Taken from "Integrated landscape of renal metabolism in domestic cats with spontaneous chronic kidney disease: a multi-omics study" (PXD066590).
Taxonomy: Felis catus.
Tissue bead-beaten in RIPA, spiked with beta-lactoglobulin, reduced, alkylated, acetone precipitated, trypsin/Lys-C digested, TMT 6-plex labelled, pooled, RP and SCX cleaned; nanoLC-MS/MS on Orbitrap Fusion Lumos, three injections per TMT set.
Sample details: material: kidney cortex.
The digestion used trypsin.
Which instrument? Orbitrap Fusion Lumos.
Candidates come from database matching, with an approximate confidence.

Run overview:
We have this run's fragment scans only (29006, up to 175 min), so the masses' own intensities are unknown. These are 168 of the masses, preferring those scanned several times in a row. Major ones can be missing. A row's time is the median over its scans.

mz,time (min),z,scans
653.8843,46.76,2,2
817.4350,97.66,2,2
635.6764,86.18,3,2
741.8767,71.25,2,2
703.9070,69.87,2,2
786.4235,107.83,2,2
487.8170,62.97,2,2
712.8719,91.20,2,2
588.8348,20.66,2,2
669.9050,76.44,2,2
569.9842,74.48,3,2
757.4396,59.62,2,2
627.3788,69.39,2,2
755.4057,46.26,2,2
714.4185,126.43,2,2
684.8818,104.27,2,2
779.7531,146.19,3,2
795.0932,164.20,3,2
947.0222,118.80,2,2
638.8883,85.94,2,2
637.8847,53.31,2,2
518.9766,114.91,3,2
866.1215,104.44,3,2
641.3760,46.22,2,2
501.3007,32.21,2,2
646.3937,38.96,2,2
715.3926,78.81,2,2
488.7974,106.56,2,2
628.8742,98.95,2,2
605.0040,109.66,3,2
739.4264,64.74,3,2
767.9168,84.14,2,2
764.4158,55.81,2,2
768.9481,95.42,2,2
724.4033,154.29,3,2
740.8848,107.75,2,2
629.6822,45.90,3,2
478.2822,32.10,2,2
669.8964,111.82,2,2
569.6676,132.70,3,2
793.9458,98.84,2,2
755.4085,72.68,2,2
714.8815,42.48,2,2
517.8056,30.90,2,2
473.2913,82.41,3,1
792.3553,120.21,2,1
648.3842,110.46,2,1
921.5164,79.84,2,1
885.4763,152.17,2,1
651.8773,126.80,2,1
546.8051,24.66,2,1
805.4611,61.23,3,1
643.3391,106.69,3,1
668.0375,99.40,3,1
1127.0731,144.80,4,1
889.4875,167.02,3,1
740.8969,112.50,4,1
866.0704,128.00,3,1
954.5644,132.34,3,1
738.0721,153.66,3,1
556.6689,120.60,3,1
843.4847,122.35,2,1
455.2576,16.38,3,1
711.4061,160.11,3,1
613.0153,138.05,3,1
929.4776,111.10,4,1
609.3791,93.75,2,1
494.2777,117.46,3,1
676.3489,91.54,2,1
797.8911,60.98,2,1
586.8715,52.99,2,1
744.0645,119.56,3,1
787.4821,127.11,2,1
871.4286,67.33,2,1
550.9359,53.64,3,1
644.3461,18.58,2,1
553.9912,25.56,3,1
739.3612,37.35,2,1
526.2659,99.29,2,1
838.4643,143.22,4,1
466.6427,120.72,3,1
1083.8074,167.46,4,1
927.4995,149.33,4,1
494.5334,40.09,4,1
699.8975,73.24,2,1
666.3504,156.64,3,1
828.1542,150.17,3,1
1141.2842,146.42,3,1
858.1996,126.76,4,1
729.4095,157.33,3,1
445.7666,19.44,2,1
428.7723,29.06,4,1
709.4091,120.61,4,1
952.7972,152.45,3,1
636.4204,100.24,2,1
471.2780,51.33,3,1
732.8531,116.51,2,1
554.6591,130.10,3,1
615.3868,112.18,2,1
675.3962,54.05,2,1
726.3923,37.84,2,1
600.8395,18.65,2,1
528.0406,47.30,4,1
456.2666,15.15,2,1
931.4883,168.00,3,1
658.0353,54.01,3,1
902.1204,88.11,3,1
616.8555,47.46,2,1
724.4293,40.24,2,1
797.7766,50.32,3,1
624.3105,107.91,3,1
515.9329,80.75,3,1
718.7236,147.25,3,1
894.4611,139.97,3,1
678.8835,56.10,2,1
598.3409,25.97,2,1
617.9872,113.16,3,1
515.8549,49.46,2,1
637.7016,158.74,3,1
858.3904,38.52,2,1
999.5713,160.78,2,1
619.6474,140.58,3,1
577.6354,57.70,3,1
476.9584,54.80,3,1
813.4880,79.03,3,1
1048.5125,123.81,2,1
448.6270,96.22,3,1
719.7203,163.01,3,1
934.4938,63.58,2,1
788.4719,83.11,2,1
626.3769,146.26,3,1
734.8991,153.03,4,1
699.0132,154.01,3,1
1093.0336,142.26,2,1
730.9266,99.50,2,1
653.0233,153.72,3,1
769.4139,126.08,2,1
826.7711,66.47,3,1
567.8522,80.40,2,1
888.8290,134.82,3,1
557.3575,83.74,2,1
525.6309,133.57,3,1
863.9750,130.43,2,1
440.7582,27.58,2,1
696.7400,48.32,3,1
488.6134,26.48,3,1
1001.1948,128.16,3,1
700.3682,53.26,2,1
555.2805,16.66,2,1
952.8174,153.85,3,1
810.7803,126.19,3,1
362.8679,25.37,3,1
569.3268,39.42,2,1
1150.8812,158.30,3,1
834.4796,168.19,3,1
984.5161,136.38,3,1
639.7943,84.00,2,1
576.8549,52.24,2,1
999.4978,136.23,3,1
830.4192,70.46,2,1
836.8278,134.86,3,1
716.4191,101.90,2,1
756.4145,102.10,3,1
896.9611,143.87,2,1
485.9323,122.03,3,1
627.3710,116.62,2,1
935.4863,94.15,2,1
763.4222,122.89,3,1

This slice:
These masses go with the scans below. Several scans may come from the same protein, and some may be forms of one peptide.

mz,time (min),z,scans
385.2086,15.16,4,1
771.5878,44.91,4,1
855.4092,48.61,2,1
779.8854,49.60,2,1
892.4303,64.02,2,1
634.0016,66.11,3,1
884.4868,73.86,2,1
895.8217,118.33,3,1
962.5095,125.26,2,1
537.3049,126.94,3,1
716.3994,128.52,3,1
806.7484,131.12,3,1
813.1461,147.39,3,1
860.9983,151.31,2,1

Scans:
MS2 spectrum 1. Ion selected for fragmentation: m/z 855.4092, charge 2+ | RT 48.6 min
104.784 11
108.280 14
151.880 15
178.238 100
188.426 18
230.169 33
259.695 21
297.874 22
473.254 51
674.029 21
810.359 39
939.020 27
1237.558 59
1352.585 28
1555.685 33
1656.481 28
Proposed sequence: [TMT6plex]-QDGGALEGSSC[Carbamidomethyl]PFR
Confidence: possible
From: heme oxygenase (biliverdin-producing) (HMOX2, A0ABI7WGS2), if the peptide is right
Peak labels:
230.169 cleaved tag
473.254 b(2)
810.359 y(7)
1237.558 y(12)
1352.585 y(13)

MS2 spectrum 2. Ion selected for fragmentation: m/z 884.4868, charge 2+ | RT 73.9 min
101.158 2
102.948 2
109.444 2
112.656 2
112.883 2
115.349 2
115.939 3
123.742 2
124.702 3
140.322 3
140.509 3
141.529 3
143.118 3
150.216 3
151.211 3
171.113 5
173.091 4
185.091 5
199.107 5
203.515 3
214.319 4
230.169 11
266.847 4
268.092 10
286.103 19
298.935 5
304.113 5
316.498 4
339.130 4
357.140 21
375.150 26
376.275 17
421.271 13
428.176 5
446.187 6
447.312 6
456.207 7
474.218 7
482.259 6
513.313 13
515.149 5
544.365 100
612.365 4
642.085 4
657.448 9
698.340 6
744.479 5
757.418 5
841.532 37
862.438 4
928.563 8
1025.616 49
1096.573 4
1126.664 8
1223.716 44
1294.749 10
Proposed sequence: DSTAVAPTPSPSLPAK[TMT6plex]
Confidence: confident
From: EGF-like domain-containing protein (LRP2, A0ABI8A380)
Peak labels:
143.118 AV-CO internal
171.113 AV internal
173.091 TA internal
185.091 PS internal
199.107 PT internal
230.169 cleaved tag
286.103 b(3)-H2O
304.113 b(3)
357.140 b(4)-H2O
375.150 b(4)
376.275 y(1)
447.312 y(2)
456.207 b(5)-H2O
474.218 b(5)
482.259 PSPSL internal
513.313 y(8)^2
544.365 y(3)
612.365 y(10)^2
657.448 y(4)
744.479 y(5)
841.532 y(6)
928.563 y(7)
1025.616 y(8)
1126.664 y(9)
1223.716 y(10)
1294.749 y(11)

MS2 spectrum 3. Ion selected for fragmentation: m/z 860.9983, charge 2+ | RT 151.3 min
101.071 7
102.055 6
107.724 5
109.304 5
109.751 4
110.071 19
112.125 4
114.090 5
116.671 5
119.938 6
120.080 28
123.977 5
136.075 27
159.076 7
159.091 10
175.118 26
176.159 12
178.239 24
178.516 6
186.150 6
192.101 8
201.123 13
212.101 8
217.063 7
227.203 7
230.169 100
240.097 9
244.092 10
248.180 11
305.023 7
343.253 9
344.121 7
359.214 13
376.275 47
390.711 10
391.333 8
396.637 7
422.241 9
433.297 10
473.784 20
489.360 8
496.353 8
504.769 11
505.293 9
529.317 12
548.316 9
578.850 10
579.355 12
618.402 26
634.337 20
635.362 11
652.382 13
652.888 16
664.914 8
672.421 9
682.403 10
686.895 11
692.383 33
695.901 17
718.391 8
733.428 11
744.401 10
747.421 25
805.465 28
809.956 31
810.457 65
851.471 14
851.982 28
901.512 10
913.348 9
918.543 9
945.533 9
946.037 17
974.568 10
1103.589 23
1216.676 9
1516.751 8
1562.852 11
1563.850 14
Proposed sequence: [TMT6plex]-FQELLQDLEK[TMT6plex]
Confidence: confident
From: Large ribosomal subunit protein mL64 (GADD45GIP1, A0ABI8AS52)
Peak labels:
101.071 immonium Q
102.055 immonium E
120.080 immonium F
230.169 cleaved tag
376.275 y(1)
422.241 y(5)-H2O^2
505.293 b(2)
618.402 y(3)
634.337 b(3)
733.428 y(4)
747.421 b(4)
851.982 parent-H2O^2
974.568 y(6)
1103.589 b(7)
1216.676 b(8)

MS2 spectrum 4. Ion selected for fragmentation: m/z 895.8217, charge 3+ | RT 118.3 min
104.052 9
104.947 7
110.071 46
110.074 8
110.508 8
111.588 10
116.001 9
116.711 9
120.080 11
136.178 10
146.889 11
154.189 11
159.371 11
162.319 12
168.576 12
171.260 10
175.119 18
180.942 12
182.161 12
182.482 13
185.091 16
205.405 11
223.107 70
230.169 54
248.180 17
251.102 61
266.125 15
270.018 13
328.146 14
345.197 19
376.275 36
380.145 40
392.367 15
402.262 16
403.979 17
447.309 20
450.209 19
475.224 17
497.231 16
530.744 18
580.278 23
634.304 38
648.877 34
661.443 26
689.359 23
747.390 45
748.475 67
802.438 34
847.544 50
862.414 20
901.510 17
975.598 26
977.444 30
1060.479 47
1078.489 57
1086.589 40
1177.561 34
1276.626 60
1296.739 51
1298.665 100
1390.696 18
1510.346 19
Proposed sequence: [TMT6plex]-DSAMIDDTVVIPSHQVSTLAK[TMT6plex]
Confidence: confident
From: Ankyrin 2 (ANK2, A0ABI7YAW4)
Peak labels:
104.052 immonium M
110.071 immonium H
185.091 PS internal
230.169 cleaved tag
266.125 HQ internal
345.197 b(1)
376.275 y(1)
447.309 y(2)
450.209 PSHQ internal
634.304 b(4)
648.877 y(10)^2
661.443 y(4)
747.390 b(5)
748.475 y(5)
847.544 y(6)
862.414 b(6)
975.598 y(7)
977.444 b(7)
1060.479 b(8)-H2O
1078.489 b(8)
1177.561 b(9)
1276.626 b(10)
1296.739 y(10)

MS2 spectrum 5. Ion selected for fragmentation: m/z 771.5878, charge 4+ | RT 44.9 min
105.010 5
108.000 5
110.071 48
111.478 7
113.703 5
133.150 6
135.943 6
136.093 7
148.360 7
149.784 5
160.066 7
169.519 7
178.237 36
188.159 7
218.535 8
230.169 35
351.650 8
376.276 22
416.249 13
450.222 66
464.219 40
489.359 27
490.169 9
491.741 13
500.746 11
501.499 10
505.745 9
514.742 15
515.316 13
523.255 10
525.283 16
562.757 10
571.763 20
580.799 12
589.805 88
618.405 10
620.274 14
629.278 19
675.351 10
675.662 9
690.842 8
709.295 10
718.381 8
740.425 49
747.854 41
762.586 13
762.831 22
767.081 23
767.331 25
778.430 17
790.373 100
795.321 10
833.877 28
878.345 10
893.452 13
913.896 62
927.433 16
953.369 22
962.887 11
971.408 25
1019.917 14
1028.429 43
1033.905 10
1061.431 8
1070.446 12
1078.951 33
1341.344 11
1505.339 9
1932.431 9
Proposed sequence: [TMT6plex]-WVC[Carbamidomethyl]DHTNDC[Carbamidomethyl]GDNSDERDC[Carbamidomethyl]ELK[TMT6plex]
Confidence: confident
From: EGF-like domain-containing protein (LRP2, A0ABI8A380)
Peak labels:
110.071 immonium H
230.169 cleaved tag
376.276 y(1)
416.249 b(1)
464.219 b(5)^2
489.359 y(2)
514.742 b(6)^2
515.316 b(2)
525.283 y(6)^2
562.757 b(7)-H2O^2
571.763 b(7)^2
580.799 y(7)-H2O^2
589.805 y(7)^2
618.405 y(3)
620.274 b(8)-H2O^2
629.278 b(8)^2
675.351 b(3)
709.295 b(9)^2
747.854 y(10)^2
767.081 parent-H2O^4
767.331 parent-NH3^4
778.430 y(4)
790.373 b(4)
795.321 b(11)^2
833.877 y(12)^2
893.452 y(5)
913.896 y(13)^2
927.433 b(5)
953.369 b(14)^2
962.887 y(14)-NH3^2
971.408 y(14)^2
1019.917 y(15)-NH3^2
1028.429 y(15)^2
1070.446 y(16)-NH3^2
1078.951 y(16)^2

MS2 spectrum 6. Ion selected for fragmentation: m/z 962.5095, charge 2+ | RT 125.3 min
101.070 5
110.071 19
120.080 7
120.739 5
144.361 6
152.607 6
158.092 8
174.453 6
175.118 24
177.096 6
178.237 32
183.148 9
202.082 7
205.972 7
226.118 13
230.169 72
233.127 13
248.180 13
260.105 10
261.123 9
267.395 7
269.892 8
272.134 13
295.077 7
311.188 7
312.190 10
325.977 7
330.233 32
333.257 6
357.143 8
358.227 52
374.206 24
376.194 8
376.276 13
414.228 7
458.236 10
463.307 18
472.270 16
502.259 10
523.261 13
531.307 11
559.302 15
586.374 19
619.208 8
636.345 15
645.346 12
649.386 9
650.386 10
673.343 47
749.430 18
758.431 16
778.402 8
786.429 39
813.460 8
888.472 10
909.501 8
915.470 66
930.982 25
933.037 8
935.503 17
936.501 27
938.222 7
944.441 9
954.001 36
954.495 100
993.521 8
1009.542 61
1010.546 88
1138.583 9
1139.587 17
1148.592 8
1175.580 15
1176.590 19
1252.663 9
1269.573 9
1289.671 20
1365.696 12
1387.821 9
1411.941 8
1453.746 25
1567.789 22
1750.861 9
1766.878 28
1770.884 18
Proposed sequence: [TMT6plex]-QNSNIEPYLIFSNR
Confidence: confident
From: EGF-like domain-containing protein (LRP2, A0ABI8A380)
Peak labels:
101.070 immonium Q
120.080 immonium F
158.092 y(1)-NH3
175.118 y(1)
230.169 cleaved tag
272.134 y(2)-NH3
330.233 a(1)
358.227 b(1)
374.206 PYL internal
376.194 y(3)
472.270 b(2)
523.261 y(4)
531.307 a(3)
559.302 b(3)
636.345 y(5)
645.346 a(4)
673.343 b(4)
749.430 y(6)
758.431 a(5)
786.429 b(5)
915.470 b(6)
954.001 parent-NH3^2
1009.542 y(8)
1138.583 y(9)
1175.580 b(8)
1176.590 b(8)+i
1365.696 y(11)

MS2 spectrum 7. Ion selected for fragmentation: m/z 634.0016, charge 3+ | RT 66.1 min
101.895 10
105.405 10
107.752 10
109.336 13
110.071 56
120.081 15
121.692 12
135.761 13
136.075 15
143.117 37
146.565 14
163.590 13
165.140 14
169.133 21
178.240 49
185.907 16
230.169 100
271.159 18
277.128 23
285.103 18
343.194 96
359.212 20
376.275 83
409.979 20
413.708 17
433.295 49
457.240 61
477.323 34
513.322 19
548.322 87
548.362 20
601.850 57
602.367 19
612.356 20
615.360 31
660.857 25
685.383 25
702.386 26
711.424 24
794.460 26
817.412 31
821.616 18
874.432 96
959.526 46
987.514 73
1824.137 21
Proposed sequence: [TMT6plex]-ETLEDGLPMHDGK[TMT6plex]
Confidence: confident
From: heme oxygenase (biliverdin-producing) (HMOX2, A0ABI7WGS2)
Peak labels:
110.071 immonium H
230.169 cleaved tag
343.194 y(4)^2
359.212 b(1)
376.275 y(1)
433.295 y(2)
457.240 y(6)^2
548.322 y(3)
685.383 y(4)
702.386 b(4)
817.412 b(5)
874.432 b(6)
959.526 a(7)
987.514 b(7)

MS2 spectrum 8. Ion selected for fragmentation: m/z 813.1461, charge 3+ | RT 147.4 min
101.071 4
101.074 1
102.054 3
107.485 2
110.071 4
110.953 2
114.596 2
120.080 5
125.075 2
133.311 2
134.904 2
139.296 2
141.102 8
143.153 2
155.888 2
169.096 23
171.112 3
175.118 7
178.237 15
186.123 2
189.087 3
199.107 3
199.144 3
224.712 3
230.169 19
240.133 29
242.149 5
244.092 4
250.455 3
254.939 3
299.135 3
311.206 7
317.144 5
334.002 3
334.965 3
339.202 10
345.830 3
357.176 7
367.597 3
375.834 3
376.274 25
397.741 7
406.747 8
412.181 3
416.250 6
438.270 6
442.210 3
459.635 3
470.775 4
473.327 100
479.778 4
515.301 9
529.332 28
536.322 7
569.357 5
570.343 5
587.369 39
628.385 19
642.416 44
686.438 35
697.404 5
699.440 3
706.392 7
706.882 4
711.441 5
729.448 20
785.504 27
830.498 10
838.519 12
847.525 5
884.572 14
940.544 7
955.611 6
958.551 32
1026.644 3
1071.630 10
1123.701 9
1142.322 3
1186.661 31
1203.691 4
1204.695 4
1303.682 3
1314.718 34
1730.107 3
Proposed sequence: [TMT6plex]-WLISTQLDQPAAVVVNPK[TMT6plex]
Confidence: confident
From: EGF-like domain-containing protein (LRP2, A0ABI8A380)
Peak labels:
101.071 immonium Q
141.102 PA-CO internal
169.096 PA internal
171.112 AV internal
189.087 ST internal
199.144 VV internal
230.169 cleaved tag
240.133 PAA internal
242.149 QL internal
244.092 DQ internal
299.135 STQ-H2O internal
317.144 STQ internal
339.202 PAAV internal
357.176 QLD internal
376.274 y(1)
412.181 DQPA internal
416.250 b(1)
438.270 PAAVV internal
473.327 y(2)
529.332 b(2)
569.357 y(3)-H2O
570.343 y(3)-NH3
587.369 y(3)
642.416 b(3)
686.438 y(4)
711.441 b(4)-H2O
729.448 b(4)
785.504 y(5)
830.498 b(5)
884.572 y(6)
940.544 b(6)-H2O
955.611 y(7)
958.551 b(6)
1026.644 y(8)
1071.630 b(7)
1123.701 y(9)
1186.661 b(8)
1314.718 b(9)

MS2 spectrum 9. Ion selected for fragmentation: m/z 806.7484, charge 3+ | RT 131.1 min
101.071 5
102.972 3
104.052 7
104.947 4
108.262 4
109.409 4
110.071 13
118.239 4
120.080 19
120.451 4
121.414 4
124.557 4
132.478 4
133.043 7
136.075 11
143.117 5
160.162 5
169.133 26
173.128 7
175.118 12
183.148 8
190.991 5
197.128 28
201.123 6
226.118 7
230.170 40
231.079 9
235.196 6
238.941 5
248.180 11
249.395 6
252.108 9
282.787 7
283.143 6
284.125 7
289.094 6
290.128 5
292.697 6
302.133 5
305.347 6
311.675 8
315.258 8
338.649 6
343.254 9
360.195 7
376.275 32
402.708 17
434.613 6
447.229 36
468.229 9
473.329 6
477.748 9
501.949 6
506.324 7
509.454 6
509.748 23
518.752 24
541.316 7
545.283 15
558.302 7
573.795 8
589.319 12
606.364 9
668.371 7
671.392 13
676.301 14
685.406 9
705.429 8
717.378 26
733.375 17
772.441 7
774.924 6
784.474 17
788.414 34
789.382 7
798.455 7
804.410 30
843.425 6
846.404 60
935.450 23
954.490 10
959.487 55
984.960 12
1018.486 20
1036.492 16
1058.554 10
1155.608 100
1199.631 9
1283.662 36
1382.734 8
Proposed sequence: [TMT6plex]-IM[Oxidation]DQAMTVGAPVIGLNDSGGAR
Confidence: possible
Competing matches: [TMT6plex]-IMDQAM[Oxidation]TVGAPVIGLNDSGGAR (possible)
The site of the modification is ambiguous.
From: Propionyl-CoA carboxylase beta chain, mitochondrial (PCCB, A0ABI7ZI80)
Peak labels, assuming the first:
101.071 immonium Q
104.052 immonium M
169.133 PV-CO internal
173.128 TV-CO internal
175.118 y(1)
197.128 PV internal
201.123 TV internal
226.118 GAP internal
230.170 cleaved tag
315.258 a(1)
343.254 b(1)
360.195 y(4)
447.229 y(5)
541.316 b(3)-CH4SO
676.301 y(7)
733.375 b(4)
789.382 y(8)
804.410 b(5)
843.425 y(18)^2
846.404 y(9)
935.450 b(6)
959.487 y(10)
1018.486 b(7)-H2O
1036.492 b(7)
1058.554 y(11)
1155.608 y(12)
1199.631 b(10)-CH4SO
1283.662 y(14)
1382.734 y(15)

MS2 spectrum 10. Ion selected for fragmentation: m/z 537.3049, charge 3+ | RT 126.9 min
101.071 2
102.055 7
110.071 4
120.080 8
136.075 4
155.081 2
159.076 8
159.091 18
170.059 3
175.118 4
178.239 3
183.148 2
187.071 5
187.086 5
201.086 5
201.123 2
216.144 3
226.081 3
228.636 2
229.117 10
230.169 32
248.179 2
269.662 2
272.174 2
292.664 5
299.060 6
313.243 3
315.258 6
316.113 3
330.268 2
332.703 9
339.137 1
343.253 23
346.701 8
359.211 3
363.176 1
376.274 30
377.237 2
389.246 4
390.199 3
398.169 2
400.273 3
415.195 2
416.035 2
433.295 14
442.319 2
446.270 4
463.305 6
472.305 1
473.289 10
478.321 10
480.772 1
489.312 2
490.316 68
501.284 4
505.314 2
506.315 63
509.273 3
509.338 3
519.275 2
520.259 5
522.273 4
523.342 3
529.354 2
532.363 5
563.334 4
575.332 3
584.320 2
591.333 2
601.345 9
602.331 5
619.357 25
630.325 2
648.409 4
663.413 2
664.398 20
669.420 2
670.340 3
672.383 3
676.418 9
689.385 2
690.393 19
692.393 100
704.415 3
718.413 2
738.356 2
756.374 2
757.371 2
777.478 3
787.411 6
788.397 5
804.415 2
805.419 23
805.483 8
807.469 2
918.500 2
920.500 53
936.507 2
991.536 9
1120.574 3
Proposed sequence: [TMT6plex]-LYWIDAENK[TMT6plex]
Confidence: confident
From: EGF-like domain-containing protein (LRP2, A0ABI8A380)
Peak labels:
102.055 immonium E
136.075 immonium Y
159.076 DA-CO internal
159.091 immonium W
187.071 DA internal
201.086 AE internal
201.123 ID-CO internal
229.117 ID internal
230.169 cleaved tag
315.258 a(1)
316.113 DAE internal
343.253 b(1)
376.274 y(1)
415.195 WID internal
472.305 y(2)-H2O
473.289 y(2)-NH3
478.321 a(2)
490.316 y(2)
506.315 b(2)
601.345 y(3)-H2O
602.331 y(3)-NH3
619.357 y(3)
664.398 a(3)
672.383 y(4)-H2O
690.393 y(4)
692.393 b(3)
777.478 a(4)
787.411 y(5)-H2O
788.397 y(5)-NH3
805.419 y(5)
805.483 b(4)
918.500 y(6)
920.500 b(5)
991.536 b(6)
1120.574 b(7)

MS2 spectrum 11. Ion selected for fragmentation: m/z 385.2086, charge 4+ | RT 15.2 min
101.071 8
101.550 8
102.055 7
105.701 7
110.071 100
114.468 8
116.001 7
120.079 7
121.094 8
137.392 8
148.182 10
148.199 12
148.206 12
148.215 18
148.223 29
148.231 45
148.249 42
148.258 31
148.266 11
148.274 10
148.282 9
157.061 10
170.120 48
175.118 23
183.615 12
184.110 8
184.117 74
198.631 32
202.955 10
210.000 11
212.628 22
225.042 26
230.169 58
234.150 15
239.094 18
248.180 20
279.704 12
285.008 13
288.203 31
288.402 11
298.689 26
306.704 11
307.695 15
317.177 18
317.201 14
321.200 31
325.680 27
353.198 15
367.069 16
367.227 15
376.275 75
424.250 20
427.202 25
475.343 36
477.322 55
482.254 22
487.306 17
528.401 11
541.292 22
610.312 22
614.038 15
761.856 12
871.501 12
Proposed sequence: [TMT6plex]-HGADQDAHTK[TMT6plex]
Confidence: confident
From: Ankyrin 2 (ANK2, A0ABI7YAW4)
Peak labels:
101.071 immonium Q
110.071 immonium H
184.117 b(1)^2
212.628 b(2)^2
230.169 cleaved tag
298.689 y(3)-H2O^2
307.695 y(3)^2
367.227 b(1)
376.275 y(1)
424.250 b(2)
427.202 b(6)^2
477.322 y(2)
610.312 b(4)

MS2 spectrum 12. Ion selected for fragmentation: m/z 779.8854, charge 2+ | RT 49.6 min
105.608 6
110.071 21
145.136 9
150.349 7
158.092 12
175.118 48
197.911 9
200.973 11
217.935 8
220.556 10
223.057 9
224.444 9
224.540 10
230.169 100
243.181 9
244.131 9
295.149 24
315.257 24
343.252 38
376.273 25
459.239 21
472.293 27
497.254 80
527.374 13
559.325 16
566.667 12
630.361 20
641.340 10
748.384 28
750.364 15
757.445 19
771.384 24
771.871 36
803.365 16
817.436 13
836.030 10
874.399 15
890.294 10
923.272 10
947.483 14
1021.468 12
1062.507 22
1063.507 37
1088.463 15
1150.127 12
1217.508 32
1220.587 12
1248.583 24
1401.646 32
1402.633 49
Proposed sequence: [TMT6plex]-IESAWMDGQHR
Confidence: confident
From: EGF-like domain-containing protein (LRP2, A0ABI8A380)
Peak labels:
110.071 immonium H
158.092 y(1)-NH3
175.118 y(1)
230.169 cleaved tag
295.149 y(2)-NH3
315.257 a(1)
343.252 b(1)
472.293 b(2)
497.254 y(4)
559.325 b(3)
630.361 b(4)
947.483 b(6)
1062.507 b(7)

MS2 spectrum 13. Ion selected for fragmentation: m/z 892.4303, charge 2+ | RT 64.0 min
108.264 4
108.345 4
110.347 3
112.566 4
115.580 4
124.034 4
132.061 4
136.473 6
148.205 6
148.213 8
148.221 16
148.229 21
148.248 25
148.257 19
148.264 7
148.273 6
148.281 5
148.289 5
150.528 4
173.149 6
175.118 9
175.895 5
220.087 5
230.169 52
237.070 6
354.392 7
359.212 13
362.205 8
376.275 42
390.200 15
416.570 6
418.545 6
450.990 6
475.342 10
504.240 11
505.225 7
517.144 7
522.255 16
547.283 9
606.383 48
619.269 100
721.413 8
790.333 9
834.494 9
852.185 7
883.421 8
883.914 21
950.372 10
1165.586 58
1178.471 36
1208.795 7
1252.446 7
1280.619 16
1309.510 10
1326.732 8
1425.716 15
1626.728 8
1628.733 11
Proposed sequence: [TMT6plex]-C[Carbamidomethyl]NN[Deamidated]GNC[Carbamidomethyl]IDMVK[TMT6plex]
Confidence: confident
From: EGF-like domain-containing protein (LRP2, A0ABI8A380)
Peak labels:
230.169 cleaved tag
362.205 a(1)
376.275 y(1)
390.200 b(1)
475.342 y(2)
504.240 b(2)
606.383 y(3)
619.269 b(3)
721.413 y(4)
790.333 b(5)
834.494 y(5)
883.421 parent-H2O^2
883.914 parent-NH3^2
950.372 b(6)
1165.586 y(8)
1178.471 b(8)
1280.619 y(9)
1309.510 b(9)

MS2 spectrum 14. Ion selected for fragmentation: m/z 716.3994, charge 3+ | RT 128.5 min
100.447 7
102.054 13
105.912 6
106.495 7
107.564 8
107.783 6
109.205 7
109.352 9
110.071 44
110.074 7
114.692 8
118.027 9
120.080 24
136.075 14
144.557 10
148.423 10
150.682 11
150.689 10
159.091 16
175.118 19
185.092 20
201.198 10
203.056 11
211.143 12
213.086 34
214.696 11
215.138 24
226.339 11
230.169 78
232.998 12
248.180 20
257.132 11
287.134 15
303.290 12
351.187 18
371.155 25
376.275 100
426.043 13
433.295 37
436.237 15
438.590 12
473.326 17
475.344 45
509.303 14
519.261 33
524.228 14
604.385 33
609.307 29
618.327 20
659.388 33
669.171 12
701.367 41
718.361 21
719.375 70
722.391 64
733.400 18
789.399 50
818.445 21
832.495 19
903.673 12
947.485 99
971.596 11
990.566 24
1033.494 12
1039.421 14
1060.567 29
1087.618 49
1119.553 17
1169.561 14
Proposed sequence: [TMT6plex]-SSDVTVELPSADLEVK[TMT6plex]
Confidence: confident
From: PDZ domain-containing protein (ALPK3, A0ABI7XKR1)
Peak labels:
102.054 immonium E
230.169 cleaved tag
371.155 PSAD internal
376.275 y(1)
475.344 y(2)
519.261 b(3)
604.385 y(3)
618.327 b(4)
701.367 b(5)-H2O
719.375 b(5)
818.445 b(6)
832.495 y(5)
947.485 b(7)
990.566 y(7)
1060.567 b(8)
1087.618 y(8)

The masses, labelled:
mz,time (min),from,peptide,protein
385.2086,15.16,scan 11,[TMT6plex]-HGADQDAHTK[TMT6plex],ANK2
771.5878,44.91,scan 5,[TMT6plex]-WVC[Carbamidomethyl]DHTNDC[Carbamidomethyl]GDNSDERDC[Carbamidomethyl]ELK[TMT6plex],LRP2
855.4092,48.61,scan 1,[TMT6plex]-QDGGALEGSSC[Carbamidomethyl]PFR (uncertain),"HMOX2, if the peptide is right"
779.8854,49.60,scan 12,[TMT6plex]-IESAWMDGQHR,LRP2
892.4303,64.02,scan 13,[TMT6plex]-C[Carbamidomethyl]NN[Deamidated]GNC[Carbamidomethyl]IDMVK[TMT6plex],LRP2
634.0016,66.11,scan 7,[TMT6plex]-ETLEDGLPMHDGK[TMT6plex],HMOX2
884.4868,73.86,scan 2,DSTAVAPTPSPSLPAK[TMT6plex],LRP2
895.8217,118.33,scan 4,[TMT6plex]-DSAMIDDTVVIPSHQVSTLAK[TMT6plex],ANK2
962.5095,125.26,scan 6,[TMT6plex]-QNSNIEPYLIFSNR,LRP2
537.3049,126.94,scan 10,[TMT6plex]-LYWIDAENK[TMT6plex],LRP2
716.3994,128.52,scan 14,[TMT6plex]-SSDVTVELPSADLEVK[TMT6plex],ALPK3
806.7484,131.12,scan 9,[TMT6plex]-IM[Oxidation]DQAMTVGAPVIGLNDSGGAR (site uncertain),PCCB
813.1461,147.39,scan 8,[TMT6plex]-WLISTQLDQPAAVVVNPK[TMT6plex],LRP2
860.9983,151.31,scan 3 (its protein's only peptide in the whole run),[TMT6plex]-FQELLQDLEK[TMT6plex],GADD45GIP1 (rests on one peptide)

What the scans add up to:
- Scans 2, 5, 6, 8, 10, 12 and 13: 7 peptides of EGF-like domain-containing protein (LRP2, A0ABI8A380). These scans cover residues 3082-3092, 3193-3206, 3241-3249, 3774-3794, 4176-4193, 4208-4218 and 4605-4620 of its 4651 residues.
- Scans 4 and 11: 2 peptides of Ankyrin 2 (ANK2, A0ABI7YAW4). These scans cover residues 732-741 and 932-952 of its 4114 residues.